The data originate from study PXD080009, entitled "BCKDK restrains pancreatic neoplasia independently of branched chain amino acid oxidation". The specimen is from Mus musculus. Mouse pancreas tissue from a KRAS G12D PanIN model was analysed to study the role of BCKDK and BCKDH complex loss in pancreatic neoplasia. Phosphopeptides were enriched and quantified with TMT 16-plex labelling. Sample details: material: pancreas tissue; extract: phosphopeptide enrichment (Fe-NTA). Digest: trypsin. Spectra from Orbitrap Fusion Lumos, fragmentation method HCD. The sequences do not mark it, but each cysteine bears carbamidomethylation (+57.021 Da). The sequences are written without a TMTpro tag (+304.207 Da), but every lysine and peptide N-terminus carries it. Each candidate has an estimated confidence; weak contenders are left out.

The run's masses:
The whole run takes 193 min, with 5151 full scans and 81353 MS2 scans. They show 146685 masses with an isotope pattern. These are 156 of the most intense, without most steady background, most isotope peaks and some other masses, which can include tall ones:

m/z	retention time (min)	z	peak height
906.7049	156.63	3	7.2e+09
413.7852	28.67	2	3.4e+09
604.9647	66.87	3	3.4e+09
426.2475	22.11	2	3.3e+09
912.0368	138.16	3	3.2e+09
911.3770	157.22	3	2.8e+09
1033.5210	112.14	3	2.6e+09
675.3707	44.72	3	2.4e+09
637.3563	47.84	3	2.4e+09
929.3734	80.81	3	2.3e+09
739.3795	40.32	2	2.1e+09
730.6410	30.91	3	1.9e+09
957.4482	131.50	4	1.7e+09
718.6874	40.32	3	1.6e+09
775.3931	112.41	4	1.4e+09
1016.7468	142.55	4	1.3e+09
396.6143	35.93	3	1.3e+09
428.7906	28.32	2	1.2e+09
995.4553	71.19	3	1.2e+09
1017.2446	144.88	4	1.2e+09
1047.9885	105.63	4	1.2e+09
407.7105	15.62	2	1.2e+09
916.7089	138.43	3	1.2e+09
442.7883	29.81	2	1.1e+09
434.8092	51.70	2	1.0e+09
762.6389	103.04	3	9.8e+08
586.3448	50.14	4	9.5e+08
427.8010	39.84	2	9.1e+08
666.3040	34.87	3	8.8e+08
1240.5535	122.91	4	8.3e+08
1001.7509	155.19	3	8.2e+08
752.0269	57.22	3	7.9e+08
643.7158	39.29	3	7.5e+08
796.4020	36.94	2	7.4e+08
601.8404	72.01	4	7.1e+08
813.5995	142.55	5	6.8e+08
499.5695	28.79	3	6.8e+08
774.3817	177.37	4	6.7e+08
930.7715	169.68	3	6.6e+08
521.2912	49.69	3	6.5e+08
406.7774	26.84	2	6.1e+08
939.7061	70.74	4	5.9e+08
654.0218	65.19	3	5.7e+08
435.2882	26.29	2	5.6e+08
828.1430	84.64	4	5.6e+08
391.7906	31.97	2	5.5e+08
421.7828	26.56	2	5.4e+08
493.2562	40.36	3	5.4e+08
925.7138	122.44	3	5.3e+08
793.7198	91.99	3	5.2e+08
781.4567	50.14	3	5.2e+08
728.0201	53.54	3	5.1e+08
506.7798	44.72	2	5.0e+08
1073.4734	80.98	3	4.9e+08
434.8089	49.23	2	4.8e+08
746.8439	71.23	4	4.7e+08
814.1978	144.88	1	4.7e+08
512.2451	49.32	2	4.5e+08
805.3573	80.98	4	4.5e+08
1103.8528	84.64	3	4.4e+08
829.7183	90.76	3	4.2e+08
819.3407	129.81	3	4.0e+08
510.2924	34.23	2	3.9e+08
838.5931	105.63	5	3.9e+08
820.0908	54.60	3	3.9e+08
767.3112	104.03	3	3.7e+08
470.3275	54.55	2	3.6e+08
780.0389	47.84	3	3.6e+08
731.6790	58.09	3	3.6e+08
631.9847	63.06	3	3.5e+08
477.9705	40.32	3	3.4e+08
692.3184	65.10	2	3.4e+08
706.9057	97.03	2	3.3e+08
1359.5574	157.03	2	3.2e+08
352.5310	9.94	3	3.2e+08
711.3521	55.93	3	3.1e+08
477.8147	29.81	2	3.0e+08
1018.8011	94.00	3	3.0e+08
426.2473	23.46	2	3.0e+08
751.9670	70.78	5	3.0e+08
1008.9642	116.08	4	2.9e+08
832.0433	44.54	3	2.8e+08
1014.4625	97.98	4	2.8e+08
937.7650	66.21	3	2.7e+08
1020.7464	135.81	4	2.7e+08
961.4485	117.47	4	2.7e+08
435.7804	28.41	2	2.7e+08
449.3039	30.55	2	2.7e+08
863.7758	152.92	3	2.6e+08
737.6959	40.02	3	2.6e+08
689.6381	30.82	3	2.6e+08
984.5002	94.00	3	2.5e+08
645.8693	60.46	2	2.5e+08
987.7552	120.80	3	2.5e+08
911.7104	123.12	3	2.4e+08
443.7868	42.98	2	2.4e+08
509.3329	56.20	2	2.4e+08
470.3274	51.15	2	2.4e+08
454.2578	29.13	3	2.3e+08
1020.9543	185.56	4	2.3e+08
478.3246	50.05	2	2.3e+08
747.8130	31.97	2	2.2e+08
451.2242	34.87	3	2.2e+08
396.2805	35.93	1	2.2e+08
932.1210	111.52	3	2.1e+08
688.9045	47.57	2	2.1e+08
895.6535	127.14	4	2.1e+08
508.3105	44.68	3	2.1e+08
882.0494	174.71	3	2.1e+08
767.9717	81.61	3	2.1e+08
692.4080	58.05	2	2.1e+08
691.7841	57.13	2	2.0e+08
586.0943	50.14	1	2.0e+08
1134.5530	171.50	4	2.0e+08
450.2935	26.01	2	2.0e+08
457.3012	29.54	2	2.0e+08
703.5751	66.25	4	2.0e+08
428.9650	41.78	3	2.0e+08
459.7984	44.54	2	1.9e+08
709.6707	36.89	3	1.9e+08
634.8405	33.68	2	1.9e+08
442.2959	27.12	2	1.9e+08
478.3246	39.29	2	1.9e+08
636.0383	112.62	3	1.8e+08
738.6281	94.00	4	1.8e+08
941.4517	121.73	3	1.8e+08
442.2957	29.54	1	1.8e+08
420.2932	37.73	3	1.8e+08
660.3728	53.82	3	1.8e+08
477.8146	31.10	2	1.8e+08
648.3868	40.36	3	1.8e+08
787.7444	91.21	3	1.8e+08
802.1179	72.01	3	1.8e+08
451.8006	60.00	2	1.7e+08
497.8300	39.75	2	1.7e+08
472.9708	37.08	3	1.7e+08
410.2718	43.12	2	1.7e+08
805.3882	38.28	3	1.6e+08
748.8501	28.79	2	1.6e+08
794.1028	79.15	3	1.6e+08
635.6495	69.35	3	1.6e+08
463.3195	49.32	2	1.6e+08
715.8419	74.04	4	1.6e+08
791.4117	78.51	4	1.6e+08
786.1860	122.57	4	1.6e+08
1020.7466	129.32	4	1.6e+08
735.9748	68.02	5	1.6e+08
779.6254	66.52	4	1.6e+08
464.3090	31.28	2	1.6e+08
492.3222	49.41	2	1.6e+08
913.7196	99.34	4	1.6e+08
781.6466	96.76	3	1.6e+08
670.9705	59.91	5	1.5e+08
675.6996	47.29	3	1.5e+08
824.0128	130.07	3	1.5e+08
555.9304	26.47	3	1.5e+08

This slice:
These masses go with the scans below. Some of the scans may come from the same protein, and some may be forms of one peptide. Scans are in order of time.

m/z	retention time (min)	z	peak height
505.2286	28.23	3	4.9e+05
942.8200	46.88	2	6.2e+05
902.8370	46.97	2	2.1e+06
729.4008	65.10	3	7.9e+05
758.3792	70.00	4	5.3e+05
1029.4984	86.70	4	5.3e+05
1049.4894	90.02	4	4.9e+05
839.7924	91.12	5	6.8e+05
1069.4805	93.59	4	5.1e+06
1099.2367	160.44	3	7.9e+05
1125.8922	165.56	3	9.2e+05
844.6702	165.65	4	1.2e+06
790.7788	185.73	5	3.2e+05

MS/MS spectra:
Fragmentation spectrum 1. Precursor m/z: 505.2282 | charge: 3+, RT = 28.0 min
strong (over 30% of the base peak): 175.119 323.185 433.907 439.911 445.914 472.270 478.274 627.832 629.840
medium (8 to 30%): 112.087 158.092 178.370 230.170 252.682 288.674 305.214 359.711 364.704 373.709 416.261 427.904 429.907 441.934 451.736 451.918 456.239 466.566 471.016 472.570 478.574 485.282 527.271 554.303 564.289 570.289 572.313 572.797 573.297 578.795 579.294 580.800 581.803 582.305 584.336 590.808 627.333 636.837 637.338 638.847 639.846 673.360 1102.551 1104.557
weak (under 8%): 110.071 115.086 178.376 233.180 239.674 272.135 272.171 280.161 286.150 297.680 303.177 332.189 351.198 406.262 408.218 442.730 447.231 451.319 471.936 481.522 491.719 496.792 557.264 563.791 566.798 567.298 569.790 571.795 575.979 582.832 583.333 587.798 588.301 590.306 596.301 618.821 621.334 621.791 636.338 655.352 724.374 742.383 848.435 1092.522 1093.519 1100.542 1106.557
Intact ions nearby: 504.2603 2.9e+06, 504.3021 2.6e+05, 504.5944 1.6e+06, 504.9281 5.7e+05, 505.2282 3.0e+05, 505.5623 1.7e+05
Explained peaks: 175.119 [y1]; 303.177 [y2]; 416.261 [y3]; 288.674 [b2^2+]; 158.092 [y1-NH3]; 286.150 [y2-NH3]; 485.282 [y4-H3PO4]; 572.313 [y5-H3PO4]; 673.360 [y6-H3PO4]; 280.161 [b2-NH3^2+]; 323.185 [b3-H3PO4^2+]; 373.709 [b4-H3PO4^2+]; 557.264 [b7-H3PO4^2+]; 472.570 [precursor-H3PO4^3+]; 112.087 [imm. R-NH3]; 305.214 [tag ion]
Putative peptide: RDS(+79.97)TSS(+79.97)LQR
Est. probability: 0.80
Lower-ranked matches: RDS(+79.97)TS(+79.97)SLQR - 0.15

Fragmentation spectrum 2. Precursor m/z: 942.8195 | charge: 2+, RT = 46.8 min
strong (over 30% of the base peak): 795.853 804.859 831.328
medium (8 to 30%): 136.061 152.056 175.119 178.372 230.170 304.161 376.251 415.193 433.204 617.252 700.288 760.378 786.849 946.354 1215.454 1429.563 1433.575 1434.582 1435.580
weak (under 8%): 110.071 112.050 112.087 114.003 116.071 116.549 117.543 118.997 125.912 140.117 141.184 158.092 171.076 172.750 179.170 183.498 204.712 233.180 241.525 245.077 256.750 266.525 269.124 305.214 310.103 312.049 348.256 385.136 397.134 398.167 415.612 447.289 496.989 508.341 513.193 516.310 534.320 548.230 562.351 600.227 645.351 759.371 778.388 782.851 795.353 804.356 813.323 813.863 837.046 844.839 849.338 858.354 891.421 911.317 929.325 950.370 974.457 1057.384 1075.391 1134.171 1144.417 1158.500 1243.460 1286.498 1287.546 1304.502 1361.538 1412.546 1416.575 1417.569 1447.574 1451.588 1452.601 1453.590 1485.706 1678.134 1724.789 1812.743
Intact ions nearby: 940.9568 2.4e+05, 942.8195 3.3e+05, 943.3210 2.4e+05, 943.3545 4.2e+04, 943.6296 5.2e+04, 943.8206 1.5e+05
Explained peaks: 175.119 [y1]; 304.161 [y2]; 433.204 [y3]; 548.230 [y4]; 376.251 [b1]; 447.289 [b2]; 858.354 [b5]; 158.092 [y1-NH3]; 415.193 [y3-H2O]; 617.252 [y5-H3PO4]; 516.310 [b3-H3PO4]; 645.351 [b4-H3PO4]; 760.378 [b5-H3PO4]; 891.421 [b6-H3PO4]; 348.256 [a1]; 112.087 [imm. R-NH3]; 305.214 [tag ion]
Putative peptide: AAS(+79.97)EDMT(+79.97)S(+79.97)DEER
Est. probability: 0.80

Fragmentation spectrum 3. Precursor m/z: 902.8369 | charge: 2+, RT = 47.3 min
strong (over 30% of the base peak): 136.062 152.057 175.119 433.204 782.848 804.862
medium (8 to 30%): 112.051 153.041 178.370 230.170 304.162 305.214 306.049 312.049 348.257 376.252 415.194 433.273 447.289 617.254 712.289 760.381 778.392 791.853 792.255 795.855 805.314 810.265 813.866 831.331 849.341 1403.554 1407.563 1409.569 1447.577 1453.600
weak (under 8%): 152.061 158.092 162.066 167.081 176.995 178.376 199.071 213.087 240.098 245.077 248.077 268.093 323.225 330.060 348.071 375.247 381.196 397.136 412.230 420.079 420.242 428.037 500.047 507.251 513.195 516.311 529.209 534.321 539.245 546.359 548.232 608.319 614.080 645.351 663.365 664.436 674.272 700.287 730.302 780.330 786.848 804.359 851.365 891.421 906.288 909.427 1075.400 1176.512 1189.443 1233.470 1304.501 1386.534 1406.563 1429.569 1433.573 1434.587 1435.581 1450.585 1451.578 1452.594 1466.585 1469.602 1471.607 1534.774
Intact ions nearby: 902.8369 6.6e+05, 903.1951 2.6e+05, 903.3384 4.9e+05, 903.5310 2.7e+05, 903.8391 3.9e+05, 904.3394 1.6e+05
Explained peaks: 175.119 [y1]; 304.162 [y2]; 433.204 [y3]; 548.232 [y4]; 376.252 [b1]; 447.289 [b2]; 158.092 [y1-NH3]; 415.194 [y3-H2O]; 617.254 [y5-H3PO4]; 849.341 [y7-H3PO4]; 516.311 [b3-H3PO4]; 645.351 [b4-H3PO4]; 760.381 [b5-H3PO4]; 891.421 [b6-H3PO4]; 348.257 [a1]; 305.214 [tag ion]
Putative peptide: AAS(+79.97)EDMTS(+79.97)DEER
Est. probability: 0.65
Lower-ranked matches: AASEDMT(+79.97)S(+79.97)DEER - 0.25; AAS(+79.97)EDMT(+79.97)SDEER - 0.05

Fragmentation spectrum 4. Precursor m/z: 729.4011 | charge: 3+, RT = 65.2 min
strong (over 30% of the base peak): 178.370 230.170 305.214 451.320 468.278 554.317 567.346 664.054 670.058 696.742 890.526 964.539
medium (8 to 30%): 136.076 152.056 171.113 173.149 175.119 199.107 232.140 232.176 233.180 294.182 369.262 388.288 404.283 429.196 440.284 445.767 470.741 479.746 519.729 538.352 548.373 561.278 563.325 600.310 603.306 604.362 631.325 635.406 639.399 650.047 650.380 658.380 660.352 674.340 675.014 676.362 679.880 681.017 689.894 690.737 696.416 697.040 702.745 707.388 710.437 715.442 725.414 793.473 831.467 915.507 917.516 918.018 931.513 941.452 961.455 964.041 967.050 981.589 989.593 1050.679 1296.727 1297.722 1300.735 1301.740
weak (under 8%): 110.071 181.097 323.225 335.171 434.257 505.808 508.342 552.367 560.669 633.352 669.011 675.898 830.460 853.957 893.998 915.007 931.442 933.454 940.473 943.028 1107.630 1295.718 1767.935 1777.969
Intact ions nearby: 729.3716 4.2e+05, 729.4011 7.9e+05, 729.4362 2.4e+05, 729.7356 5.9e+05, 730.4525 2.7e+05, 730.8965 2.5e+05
Explained peaks: 451.320 [y1]; 538.352 [y2]; 639.399 [y3]; 710.437 [y4]; 981.589 [y7]; 369.262 [b1^2+]; 603.306 [b5^2+]; 1107.630 [b5-H3PO4]; 554.317 [b5-H3PO4^2+]; 633.352 [b7-H3PO4^2+]; 689.894 [b8-H3PO4^2+]; 725.414 [b9-H3PO4^2+]; 696.742 [precursor-H3PO4^3+]; 305.214 [tag ion]
Putative peptide: KEGS(+79.97)DGTLATSK
Est. probability: 0.95

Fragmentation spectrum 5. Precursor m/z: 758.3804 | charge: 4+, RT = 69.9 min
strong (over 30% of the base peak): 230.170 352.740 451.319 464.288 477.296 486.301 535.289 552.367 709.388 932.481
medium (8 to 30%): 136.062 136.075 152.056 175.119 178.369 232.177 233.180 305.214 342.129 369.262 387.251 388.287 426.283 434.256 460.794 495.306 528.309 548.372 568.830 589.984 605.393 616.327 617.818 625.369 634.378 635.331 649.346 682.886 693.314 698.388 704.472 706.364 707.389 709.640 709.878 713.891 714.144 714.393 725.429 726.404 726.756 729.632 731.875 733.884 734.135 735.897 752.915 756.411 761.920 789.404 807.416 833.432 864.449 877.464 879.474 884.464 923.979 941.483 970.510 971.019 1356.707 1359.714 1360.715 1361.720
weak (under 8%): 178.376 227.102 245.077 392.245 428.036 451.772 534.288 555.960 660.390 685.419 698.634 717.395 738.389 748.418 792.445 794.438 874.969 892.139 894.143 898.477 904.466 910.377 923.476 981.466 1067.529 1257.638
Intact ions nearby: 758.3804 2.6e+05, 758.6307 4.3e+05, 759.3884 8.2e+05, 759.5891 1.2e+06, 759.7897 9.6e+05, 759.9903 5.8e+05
Explained peaks: 175.119 [y1]; 704.472 [y3]; 352.740 [y3^2+]; 535.289 [y6^2+]; 369.262 [b1^2+]; 426.283 [b2^2+]; 617.818 [b5^2+]; 731.875 [b7^2+]; 981.466 [b12^2+]; 387.251 [y4-H3PO4^2+]; 486.301 [y6-H3PO4^2+]; 735.897 [y11-H3PO4^2+]; 460.794 [b3-H3PO4^2+]; 568.830 [b5-H3PO4^2+]; 625.369 [b6-H3PO4^2+]; 682.886 [b7-H3PO4^2+]; 726.404 [b8-H3PO4^2+]; 761.920 [b9-H3PO4^2+]; 874.969 [b11-H3PO4^2+]; 932.481 [b12-H3PO4^2+]; 733.884 [precursor-H3PO4^4+]; 342.129 [PED internal]; 305.214 [tag ion]; 734.135 [precursor-H3PO4^4+ isotope]
Putative peptide: KNS(+79.97)TDLDSAPEDPTS(+79.97)PKR
Est. probability: 0.95

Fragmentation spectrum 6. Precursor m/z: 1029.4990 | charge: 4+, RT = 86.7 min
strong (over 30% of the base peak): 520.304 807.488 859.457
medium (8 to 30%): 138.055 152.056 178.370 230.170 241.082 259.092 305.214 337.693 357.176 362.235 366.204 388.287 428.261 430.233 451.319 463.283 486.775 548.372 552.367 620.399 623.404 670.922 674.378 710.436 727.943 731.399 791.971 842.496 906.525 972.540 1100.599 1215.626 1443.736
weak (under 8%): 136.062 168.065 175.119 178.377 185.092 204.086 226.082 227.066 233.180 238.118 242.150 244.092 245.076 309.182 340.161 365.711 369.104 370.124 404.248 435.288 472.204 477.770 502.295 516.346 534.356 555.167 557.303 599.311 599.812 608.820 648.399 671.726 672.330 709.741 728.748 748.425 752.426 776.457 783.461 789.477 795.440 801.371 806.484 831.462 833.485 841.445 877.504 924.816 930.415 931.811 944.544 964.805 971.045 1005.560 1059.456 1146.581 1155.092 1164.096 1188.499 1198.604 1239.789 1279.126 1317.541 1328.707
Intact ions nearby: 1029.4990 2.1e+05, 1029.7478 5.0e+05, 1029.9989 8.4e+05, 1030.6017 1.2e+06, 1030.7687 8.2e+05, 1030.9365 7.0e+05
Explained peaks: 451.319 [y1]; 552.367 [y2]; 623.404 [y3]; 710.436 [y4]; 807.488 [y5]; 404.248 [y5^2+]; 1239.789 [y6]; 620.399 [y6^2+]; 670.922 [y7^2+]; 727.943 [y8^2+]; 791.971 [y9^2+]; 842.496 [y10^2+]; 906.525 [y12^2+]; 971.045 [y13^2+]; 362.235 [b1]; 463.283 [b2]; 520.304 [b3]; 674.378 [b5]; 731.399 [b6]; 859.457 [b7]; 972.540 [b8]; 1100.599 [b9]; 1215.626 [b10]; 1328.707 [b11]; 1443.736 [b12]; 534.356 [y2-H2O]; 789.477 [y5-H2O]; 783.461 [y9-NH3^2+]; 833.485 [y10-H2O^2+]; 1164.096 [y17-H3PO4^2+]; 502.295 [b3-H2O]; 841.445 [b7-H2O]; 1198.604 [b10-NH3]; 435.288 [a2]; 831.462 [a7]; 944.544 [a8]; 185.092 [PS internal]; 227.066 [DE-H2O internal]; 242.150 [QL internal]; 244.092 [QD internal]; 245.076 [DE internal]; 340.161 [PGGQ internal]; 357.176 [LQD internal]; 472.204 [QDLD internal]; 648.399 [NTK internal]; 776.457 [QNTK internal]; 305.214 [tag ion]
Putative peptide: GTGPGGQLQDLDCSS(+79.97)SDDEGATQNTKPSATK
Est. probability: 0.45
Lower-ranked matches: GTGPGGQLQDLDCSSS(+79.97)DDEGATQNTKPSATK - 0.40; GTGPGGQLQDLDCS(+79.97)SSDDEGATQNTKPSATK - 0.15

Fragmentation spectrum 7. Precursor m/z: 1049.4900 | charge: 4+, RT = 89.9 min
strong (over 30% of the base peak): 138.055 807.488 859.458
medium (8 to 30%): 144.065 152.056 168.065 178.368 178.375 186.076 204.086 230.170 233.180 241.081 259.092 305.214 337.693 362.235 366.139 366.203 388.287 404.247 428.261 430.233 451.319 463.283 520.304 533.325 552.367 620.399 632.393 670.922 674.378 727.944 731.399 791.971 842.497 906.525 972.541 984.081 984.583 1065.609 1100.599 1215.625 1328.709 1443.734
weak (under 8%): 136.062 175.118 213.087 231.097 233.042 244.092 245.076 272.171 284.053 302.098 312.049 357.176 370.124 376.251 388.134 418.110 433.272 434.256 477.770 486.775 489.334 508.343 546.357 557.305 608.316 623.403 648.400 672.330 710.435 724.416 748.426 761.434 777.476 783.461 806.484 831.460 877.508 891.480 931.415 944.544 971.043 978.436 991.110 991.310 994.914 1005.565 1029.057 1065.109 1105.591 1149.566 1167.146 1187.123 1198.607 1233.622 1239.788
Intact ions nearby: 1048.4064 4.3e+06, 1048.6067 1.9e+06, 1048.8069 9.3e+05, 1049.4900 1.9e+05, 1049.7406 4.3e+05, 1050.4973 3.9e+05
Explained peaks: 451.319 [y1]; 552.367 [y2]; 623.403 [y3]; 710.435 [y4]; 807.488 [y5]; 404.247 [y5^2+]; 1239.788 [y6]; 620.399 [y6^2+]; 670.922 [y7^2+]; 727.944 [y8^2+]; 791.971 [y9^2+]; 842.497 [y10^2+]; 906.525 [y12^2+]; 971.043 [y13^2+]; 362.235 [b1]; 463.283 [b2]; 520.304 [b3]; 674.378 [b5]; 731.399 [b6]; 859.458 [b7]; 972.541 [b8]; 1100.599 [b9]; 1215.625 [b10]; 1328.709 [b11]; 1443.734 [b12]; 783.461 [y9-NH3^2+]; 1198.607 [b10-NH3]; 831.460 [a7]; 944.544 [a8]; 244.092 [QD internal]; 245.076 [DE internal]; 302.098 [DEG internal]; 357.176 [LQD internal]; 648.400 [NTK internal]; 305.214 [tag ion]
Putative peptide: GTGPGGQLQDLDCS(+79.97)S(+79.97)SDDEGATQNTKPSATK
Est. probability: 0.35
Lower-ranked matches: GTGPGGQLQDLDCS(+79.97)SS(+79.97)DDEGATQNTKPSATK - 0.30; GTGPGGQLQDLDCSS(+79.97)S(+79.97)DDEGATQNTKPSATK - 0.30

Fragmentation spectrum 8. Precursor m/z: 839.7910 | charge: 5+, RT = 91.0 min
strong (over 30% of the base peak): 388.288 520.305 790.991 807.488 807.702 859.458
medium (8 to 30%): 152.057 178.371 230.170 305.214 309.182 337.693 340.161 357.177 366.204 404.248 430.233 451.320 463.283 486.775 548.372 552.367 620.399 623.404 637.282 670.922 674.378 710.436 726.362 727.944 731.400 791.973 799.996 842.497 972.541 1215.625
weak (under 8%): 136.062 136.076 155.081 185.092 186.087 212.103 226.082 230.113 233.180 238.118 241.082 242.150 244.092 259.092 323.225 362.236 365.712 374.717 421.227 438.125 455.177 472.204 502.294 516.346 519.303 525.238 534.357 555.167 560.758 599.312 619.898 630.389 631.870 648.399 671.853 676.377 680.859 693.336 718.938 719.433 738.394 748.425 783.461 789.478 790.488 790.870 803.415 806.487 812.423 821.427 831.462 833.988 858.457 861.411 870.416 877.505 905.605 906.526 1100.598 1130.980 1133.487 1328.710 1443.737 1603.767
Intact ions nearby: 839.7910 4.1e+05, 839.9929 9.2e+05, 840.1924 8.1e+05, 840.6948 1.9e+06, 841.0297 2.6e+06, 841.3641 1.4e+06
Explained peaks: 451.320 [y1]; 552.367 [y2]; 623.404 [y3]; 710.436 [y4]; 807.488 [y5]; 404.248 [y5^2+]; 620.399 [y6^2+]; 670.922 [y7^2+]; 727.944 [y8^2+]; 791.973 [y9^2+]; 842.497 [y10^2+]; 906.526 [y12^2+]; 362.236 [b1]; 463.283 [b2]; 520.305 [b3]; 674.378 [b5]; 731.400 [b6]; 859.458 [b7]; 972.541 [b8]; 1100.598 [b9]; 1215.625 [b10]; 1328.710 [b11]; 1443.737 [b12]; 1603.767 [b13]; 534.357 [y2-H2O]; 789.478 [y5-H2O]; 718.938 [y8-H2O^2+]; 719.433 [y8-NH3^2+]; 783.461 [y9-NH3^2+]; 833.988 [y10-NH3^2+]; 502.294 [b3-H2O]; 831.462 [a7]; 155.081 [GP internal]; 185.092 [PS internal]; 186.087 [GQ internal]; 212.103 [GPG internal]; 230.113 [TQ internal]; 242.150 [QL internal]; 244.092 [QD internal]; 340.161 [PGGQ internal]; 357.177 [LQD internal]; 472.204 [QDLD internal]; 630.389 [NTK-H2O internal]; 648.399 [NTK internal]; 305.214 [tag ion]
Putative peptide: GTGPGGQLQDLDCS(+79.97)S(+79.97)SDDEGATQNTKPSATK
Est. probability: 0.35
Lower-ranked matches: GTGPGGQLQDLDCSS(+79.97)S(+79.97)DDEGATQNTKPSATK - 0.30; GTGPGGQLQDLDCS(+79.97)SS(+79.97)DDEGATQNTKPSATK - 0.30

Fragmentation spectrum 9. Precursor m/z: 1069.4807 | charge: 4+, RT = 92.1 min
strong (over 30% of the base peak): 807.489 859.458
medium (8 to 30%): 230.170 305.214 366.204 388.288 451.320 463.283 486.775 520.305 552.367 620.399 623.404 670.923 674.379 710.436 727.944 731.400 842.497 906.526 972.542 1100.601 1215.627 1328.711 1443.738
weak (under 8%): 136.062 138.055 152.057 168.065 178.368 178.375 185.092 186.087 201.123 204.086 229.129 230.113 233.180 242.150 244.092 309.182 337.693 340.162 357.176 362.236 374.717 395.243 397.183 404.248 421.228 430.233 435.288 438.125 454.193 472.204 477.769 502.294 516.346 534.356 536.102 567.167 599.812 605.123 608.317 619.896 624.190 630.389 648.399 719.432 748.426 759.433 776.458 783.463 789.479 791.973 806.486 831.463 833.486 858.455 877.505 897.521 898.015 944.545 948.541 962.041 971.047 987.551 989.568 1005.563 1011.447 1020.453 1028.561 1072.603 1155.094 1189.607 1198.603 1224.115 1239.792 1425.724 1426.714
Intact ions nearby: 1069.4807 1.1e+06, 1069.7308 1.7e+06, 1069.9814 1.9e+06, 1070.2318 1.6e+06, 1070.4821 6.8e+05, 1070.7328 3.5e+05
Explained peaks: 451.320 [y1]; 552.367 [y2]; 623.404 [y3]; 710.436 [y4]; 807.489 [y5]; 404.248 [y5^2+]; 1239.792 [y6]; 620.399 [y6^2+]; 670.923 [y7^2+]; 727.944 [y8^2+]; 791.973 [y9^2+]; 842.497 [y10^2+]; 906.526 [y12^2+]; 971.047 [y13^2+]; 1028.561 [y14^2+]; 362.236 [b1]; 463.283 [b2]; 520.305 [b3]; 674.379 [b5]; 731.400 [b6]; 859.458 [b7]; 972.542 [b8]; 1100.601 [b9]; 1215.627 [b10]; 1328.711 [b11]; 1443.738 [b12]; 534.356 [y2-H2O]; 789.479 [y5-H2O]; 395.243 [y5-H2O^2+]; 719.432 [y8-NH3^2+]; 783.463 [y9-NH3^2+]; 833.486 [y10-H2O^2+]; 897.521 [y12-H2O^2+]; 898.015 [y12-NH3^2+]; 962.041 [y13-H2O^2+]; 502.294 [b3-H2O]; 1198.603 [b10-NH3]; 1425.724 [b12-H2O]; 1426.714 [b12-NH3]; 435.288 [a2]; 831.463 [a7]; 944.545 [a8]; 1072.603 [a9]; 185.092 [PS internal]; 186.087 [GQ internal]; 230.113 [TQ internal]; 242.150 [QL internal]; 244.092 [QD internal]; 340.162 [PGGQ internal]; 357.176 [LQD internal]; 472.204 [QDLD internal]; 630.389 [NTK-H2O internal]; 648.399 [NTK internal]; 776.458 [QNTK internal]; 305.214 [tag ion]
Putative peptide: GTGPGGQLQDLDCS(+79.97)S(+79.97)S(+79.97)DDEGATQNTKPSATK
Est. probability: 0.90

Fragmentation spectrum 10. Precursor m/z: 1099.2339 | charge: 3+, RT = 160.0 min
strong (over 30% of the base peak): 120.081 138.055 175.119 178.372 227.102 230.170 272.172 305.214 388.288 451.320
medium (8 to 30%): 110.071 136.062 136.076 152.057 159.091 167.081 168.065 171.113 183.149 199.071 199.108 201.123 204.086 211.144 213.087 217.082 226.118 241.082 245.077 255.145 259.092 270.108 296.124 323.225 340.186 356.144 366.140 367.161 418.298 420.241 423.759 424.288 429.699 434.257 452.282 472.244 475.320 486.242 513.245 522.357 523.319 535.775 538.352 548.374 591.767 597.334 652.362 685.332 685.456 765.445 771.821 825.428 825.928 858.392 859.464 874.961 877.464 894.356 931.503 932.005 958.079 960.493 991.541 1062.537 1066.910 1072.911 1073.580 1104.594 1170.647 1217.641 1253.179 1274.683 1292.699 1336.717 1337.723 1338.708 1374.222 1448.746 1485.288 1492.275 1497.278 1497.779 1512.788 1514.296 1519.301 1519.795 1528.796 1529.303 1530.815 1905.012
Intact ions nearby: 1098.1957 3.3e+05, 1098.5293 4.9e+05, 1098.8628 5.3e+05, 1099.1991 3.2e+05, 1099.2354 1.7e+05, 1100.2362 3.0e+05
Explained peaks: 175.119 [y1]; 272.172 [y2]; 859.464 [y8]; 1170.647 [y11]; 452.282 [b1]; 523.319 [b2]; 652.362 [b3]; 765.445 [b4]; 991.541 [b6]; 825.428 [b11^2+]; 874.961 [b12^2+]; 931.503 [b13^2+]; 255.145 [y2-NH3]; 1336.717 [y13-H3PO4]; 424.288 [a1]; 340.186 [ELP internal]; 356.144 [PEE internal]; 120.081 [imm. F]; 305.214 [tag ion]; 825.928 [b11^2+ isotope]; 932.005 [b13^2+ isotope]; 1337.723 [y13-H3PO4 isotope]
Putative peptide: FAELPEFRPEEVLPS(+79.97)PTLQSLATSPR
Est. probability: 0.98

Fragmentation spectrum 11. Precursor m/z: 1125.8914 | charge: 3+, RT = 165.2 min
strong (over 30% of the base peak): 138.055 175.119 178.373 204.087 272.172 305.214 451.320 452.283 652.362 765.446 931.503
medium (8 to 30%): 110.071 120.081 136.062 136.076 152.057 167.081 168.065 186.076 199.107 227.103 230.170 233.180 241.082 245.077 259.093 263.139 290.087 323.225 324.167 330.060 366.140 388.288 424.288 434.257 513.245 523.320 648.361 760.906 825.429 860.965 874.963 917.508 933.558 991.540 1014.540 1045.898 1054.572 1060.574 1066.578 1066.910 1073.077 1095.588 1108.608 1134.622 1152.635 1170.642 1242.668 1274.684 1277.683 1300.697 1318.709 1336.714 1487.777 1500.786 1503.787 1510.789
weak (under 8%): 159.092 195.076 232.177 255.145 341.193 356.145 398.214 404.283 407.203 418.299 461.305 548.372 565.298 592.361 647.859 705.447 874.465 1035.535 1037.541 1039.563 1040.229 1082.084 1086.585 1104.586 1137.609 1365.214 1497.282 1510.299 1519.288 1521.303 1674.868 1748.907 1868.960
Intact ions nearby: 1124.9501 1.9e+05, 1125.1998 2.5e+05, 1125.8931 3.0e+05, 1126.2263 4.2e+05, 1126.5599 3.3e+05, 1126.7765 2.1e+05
Compared with scan 10, the neutral mass is about 79.97 Da heavier. Shared peaks include that scan's b3, b4, b6, b11^2+, b12^2+, b13^2+, y1 and y2.
Explained peaks: 175.119 [y1]; 272.172 [y2]; 452.283 [b1]; 523.320 [b2]; 652.362 [b3]; 765.446 [b4]; 991.540 [b6]; 647.859 [b8^2+]; 760.906 [b10^2+]; 825.429 [b11^2+]; 1748.907 [b12]; 874.963 [b12^2+]; 931.503 [b13^2+]; 255.145 [y2-NH3]; 341.193 [y3-H3PO4]; 1152.635 [y11-H3PO4]; 1277.683 [b8-NH3]; 1503.787 [b10-NH3]; 1014.540 [b15-H3PO4^2+]; 424.288 [a1]; 356.145 [PEE internal]; 120.081 [imm. F]; 305.214 [tag ion]; 648.361 [b8^2+ isotope]
Putative peptide: FAELPEFRPEEVLPS(+79.97)PTLQSLATS(+79.97)PR
Est. probability: 0.75
Lower-ranked matches: FAELPEFRPEEVLPS(+79.97)PTLQS(+79.97)LATSPR - 0.15

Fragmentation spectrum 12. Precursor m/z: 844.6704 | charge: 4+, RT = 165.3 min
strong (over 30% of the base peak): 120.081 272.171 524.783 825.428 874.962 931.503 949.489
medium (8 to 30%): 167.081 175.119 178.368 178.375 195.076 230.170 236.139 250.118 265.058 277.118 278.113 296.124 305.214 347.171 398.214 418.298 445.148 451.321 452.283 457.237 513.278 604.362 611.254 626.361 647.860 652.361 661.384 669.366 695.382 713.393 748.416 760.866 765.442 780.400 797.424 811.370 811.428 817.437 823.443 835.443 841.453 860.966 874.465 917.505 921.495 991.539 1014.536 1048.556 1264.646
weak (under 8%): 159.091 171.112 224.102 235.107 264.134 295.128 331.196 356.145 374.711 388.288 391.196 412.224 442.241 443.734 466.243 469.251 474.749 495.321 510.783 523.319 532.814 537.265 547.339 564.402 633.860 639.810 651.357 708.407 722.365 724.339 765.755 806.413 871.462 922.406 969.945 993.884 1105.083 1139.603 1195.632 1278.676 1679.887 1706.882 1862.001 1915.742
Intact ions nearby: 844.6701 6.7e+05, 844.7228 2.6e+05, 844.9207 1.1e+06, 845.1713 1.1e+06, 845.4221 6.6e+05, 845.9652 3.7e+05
Compared with scan 10, this peptide measures about 79.97 Da heavier. The peaks in common include that scan's b3, b4, b6, b11^2+, b12^2+, b13^2+, y1 and y2.
Explained peaks: 175.119 [y1]; 272.171 [y2]; 611.254 [y5]; 724.339 [y6]; 811.370 [y7]; 452.283 [b1]; 523.319 [b2]; 652.361 [b3]; 765.442 [b4]; 991.539 [b6]; 647.860 [b8^2+]; 825.428 [b11^2+]; 874.962 [b12^2+]; 1862.001 [b13]; 931.503 [b13^2+]; 442.241 [y4-H3PO4]; 513.278 [y5-H3PO4]; 626.361 [y6-H3PO4]; 713.393 [y7-H3PO4]; 841.453 [y8-H3PO4]; 922.406 [y8-NH3]; 1014.536 [b15-H3PO4^2+]; 495.321 [a2]; 265.058 [PS(+79.97) internal]; 277.118 [EF internal]; 356.145 [PEE internal]; 120.081 [imm. F]; 305.214 [tag ion]
Putative peptide: FAELPEFRPEEVLPS(+79.97)PTLQSLATS(+79.97)PR
Est. probability: 0.90
Lower-ranked matches: FAELPEFRPEEVLPSPT(+79.97)LQSLATS(+79.97)PR - 0.05

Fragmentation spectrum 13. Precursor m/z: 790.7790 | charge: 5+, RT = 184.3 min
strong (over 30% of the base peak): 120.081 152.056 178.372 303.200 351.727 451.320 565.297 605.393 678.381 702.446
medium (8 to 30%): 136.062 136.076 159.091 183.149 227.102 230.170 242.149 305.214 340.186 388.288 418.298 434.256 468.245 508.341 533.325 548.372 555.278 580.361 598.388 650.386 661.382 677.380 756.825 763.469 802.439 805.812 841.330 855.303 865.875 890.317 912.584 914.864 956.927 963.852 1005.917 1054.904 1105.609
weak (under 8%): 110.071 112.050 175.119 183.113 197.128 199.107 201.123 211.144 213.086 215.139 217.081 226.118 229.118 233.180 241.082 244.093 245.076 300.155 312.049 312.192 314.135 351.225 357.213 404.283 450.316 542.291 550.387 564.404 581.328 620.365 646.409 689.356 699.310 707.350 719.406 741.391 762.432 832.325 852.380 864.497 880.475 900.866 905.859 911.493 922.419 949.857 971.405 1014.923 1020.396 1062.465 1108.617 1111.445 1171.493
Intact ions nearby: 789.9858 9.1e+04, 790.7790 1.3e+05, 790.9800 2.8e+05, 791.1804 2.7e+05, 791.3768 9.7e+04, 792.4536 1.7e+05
Explained peaks: 451.320 [y1]; 508.341 [y2]; 605.393 [y3]; 303.200 [y3^2+]; 702.446 [y4]; 351.727 [y4^2+]; 912.584 [y6]; 418.298 [b1]; 533.325 [b2]; 890.317 [b12^2+]; 963.852 [b13^2+]; 1020.396 [b14^2+]; 805.812 [b11-H3PO4^2+]; 841.330 [b12-H3PO4^2+]; 914.864 [b13-H3PO4^2+]; 971.405 [b14-H3PO4^2+]; 1014.923 [b15-H3PO4^2+]; 1054.904 [b15-H2O^2+]; 1111.445 [b16-H2O^2+]; 183.113 [LS-H2O internal]; 183.149 [LP-CO internal]; 199.107 [PE-CO internal]; 201.123 [LS internal]; 211.144 [LP internal]; 217.081 [SE internal]; 227.102 [PE internal]; 242.149 [IQ internal]; 314.135 [SPE internal]; 340.186 [PEI internal]; 468.245 [PEIQ internal]; 581.328 [PEIQL internal]; 678.381 [PEIQLP internal]; 110.071 [imm. H]; 120.081 [imm. F]; 305.214 [tag ion]
Putative peptide: LDSET(+79.97)ES(+79.97)DHDDAFLSIMSPEIQLPLPPGK
Est. probability: 0.40
Lower-ranked matches: LDS(+79.97)ETES(+79.97)DHDDAFLSIMSPEIQLPLPPGK - 0.25; LDS(+79.97)ET(+79.97)ESDHDDAFLSIMSPEIQLPLPPGK - 0.20

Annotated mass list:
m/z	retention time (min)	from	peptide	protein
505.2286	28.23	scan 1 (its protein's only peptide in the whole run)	RDS(+79.97)TSS(+79.97)LQR (site uncertain)	Rhbdf1 (rests on one peptide)
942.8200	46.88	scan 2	AAS(+79.97)EDMT(+79.97)S(+79.97)DEER (uncertain)	Cic, if the peptide is right
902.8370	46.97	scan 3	AAS(+79.97)EDMTS(+79.97)DEER (site uncertain)	Cic
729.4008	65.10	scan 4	KEGS(+79.97)DGTLATSK	Srpra
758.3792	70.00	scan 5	KNS(+79.97)TDLDSAPEDPTS(+79.97)PKR	Cic
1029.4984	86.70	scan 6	GTGPGGQLQDLDCSS(+79.97)SDDEGATQNTKPSATK (site uncertain)	Srpra
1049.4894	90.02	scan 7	GTGPGGQLQDLDCS(+79.97)S(+79.97)SDDEGATQNTKPSATK (site uncertain)	Srpra
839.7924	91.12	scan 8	GTGPGGQLQDLDCS(+79.97)S(+79.97)SDDEGATQNTKPSATK (site uncertain)	Srpra
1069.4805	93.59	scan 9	GTGPGGQLQDLDCS(+79.97)S(+79.97)S(+79.97)DDEGATQNTKPSATK	Srpra
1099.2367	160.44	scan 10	FAELPEFRPEEVLPS(+79.97)PTLQSLATSPR	Cic
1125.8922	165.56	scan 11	FAELPEFRPEEVLPS(+79.97)PTLQSLATS(+79.97)PR (site uncertain)	Cic
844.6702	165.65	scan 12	FAELPEFRPEEVLPS(+79.97)PTLQSLATS(+79.97)PR (site uncertain)	Cic
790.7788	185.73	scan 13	LDSET(+79.97)ES(+79.97)DHDDAFLSIMSPEIQLPLPPGK (site uncertain)	Cic

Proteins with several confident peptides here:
- Scans 3, 5, 10, 11, 12 and 13: 4 peptides of Protein capicua homolog (Cic, Q924A2). These scans cover residues 1047-1075, 1336-1347, 2261-2286 and 2297-2314 of its 2510 residues. Scan 2 may belong here too.
- Scans 4, 6, 7, 8 and 9: 2 peptides of Signal recognition particle receptor subunit alpha (Srpra, Q9DBG7). These scans cover residues 174-185 and 282-312 of its 636 residues.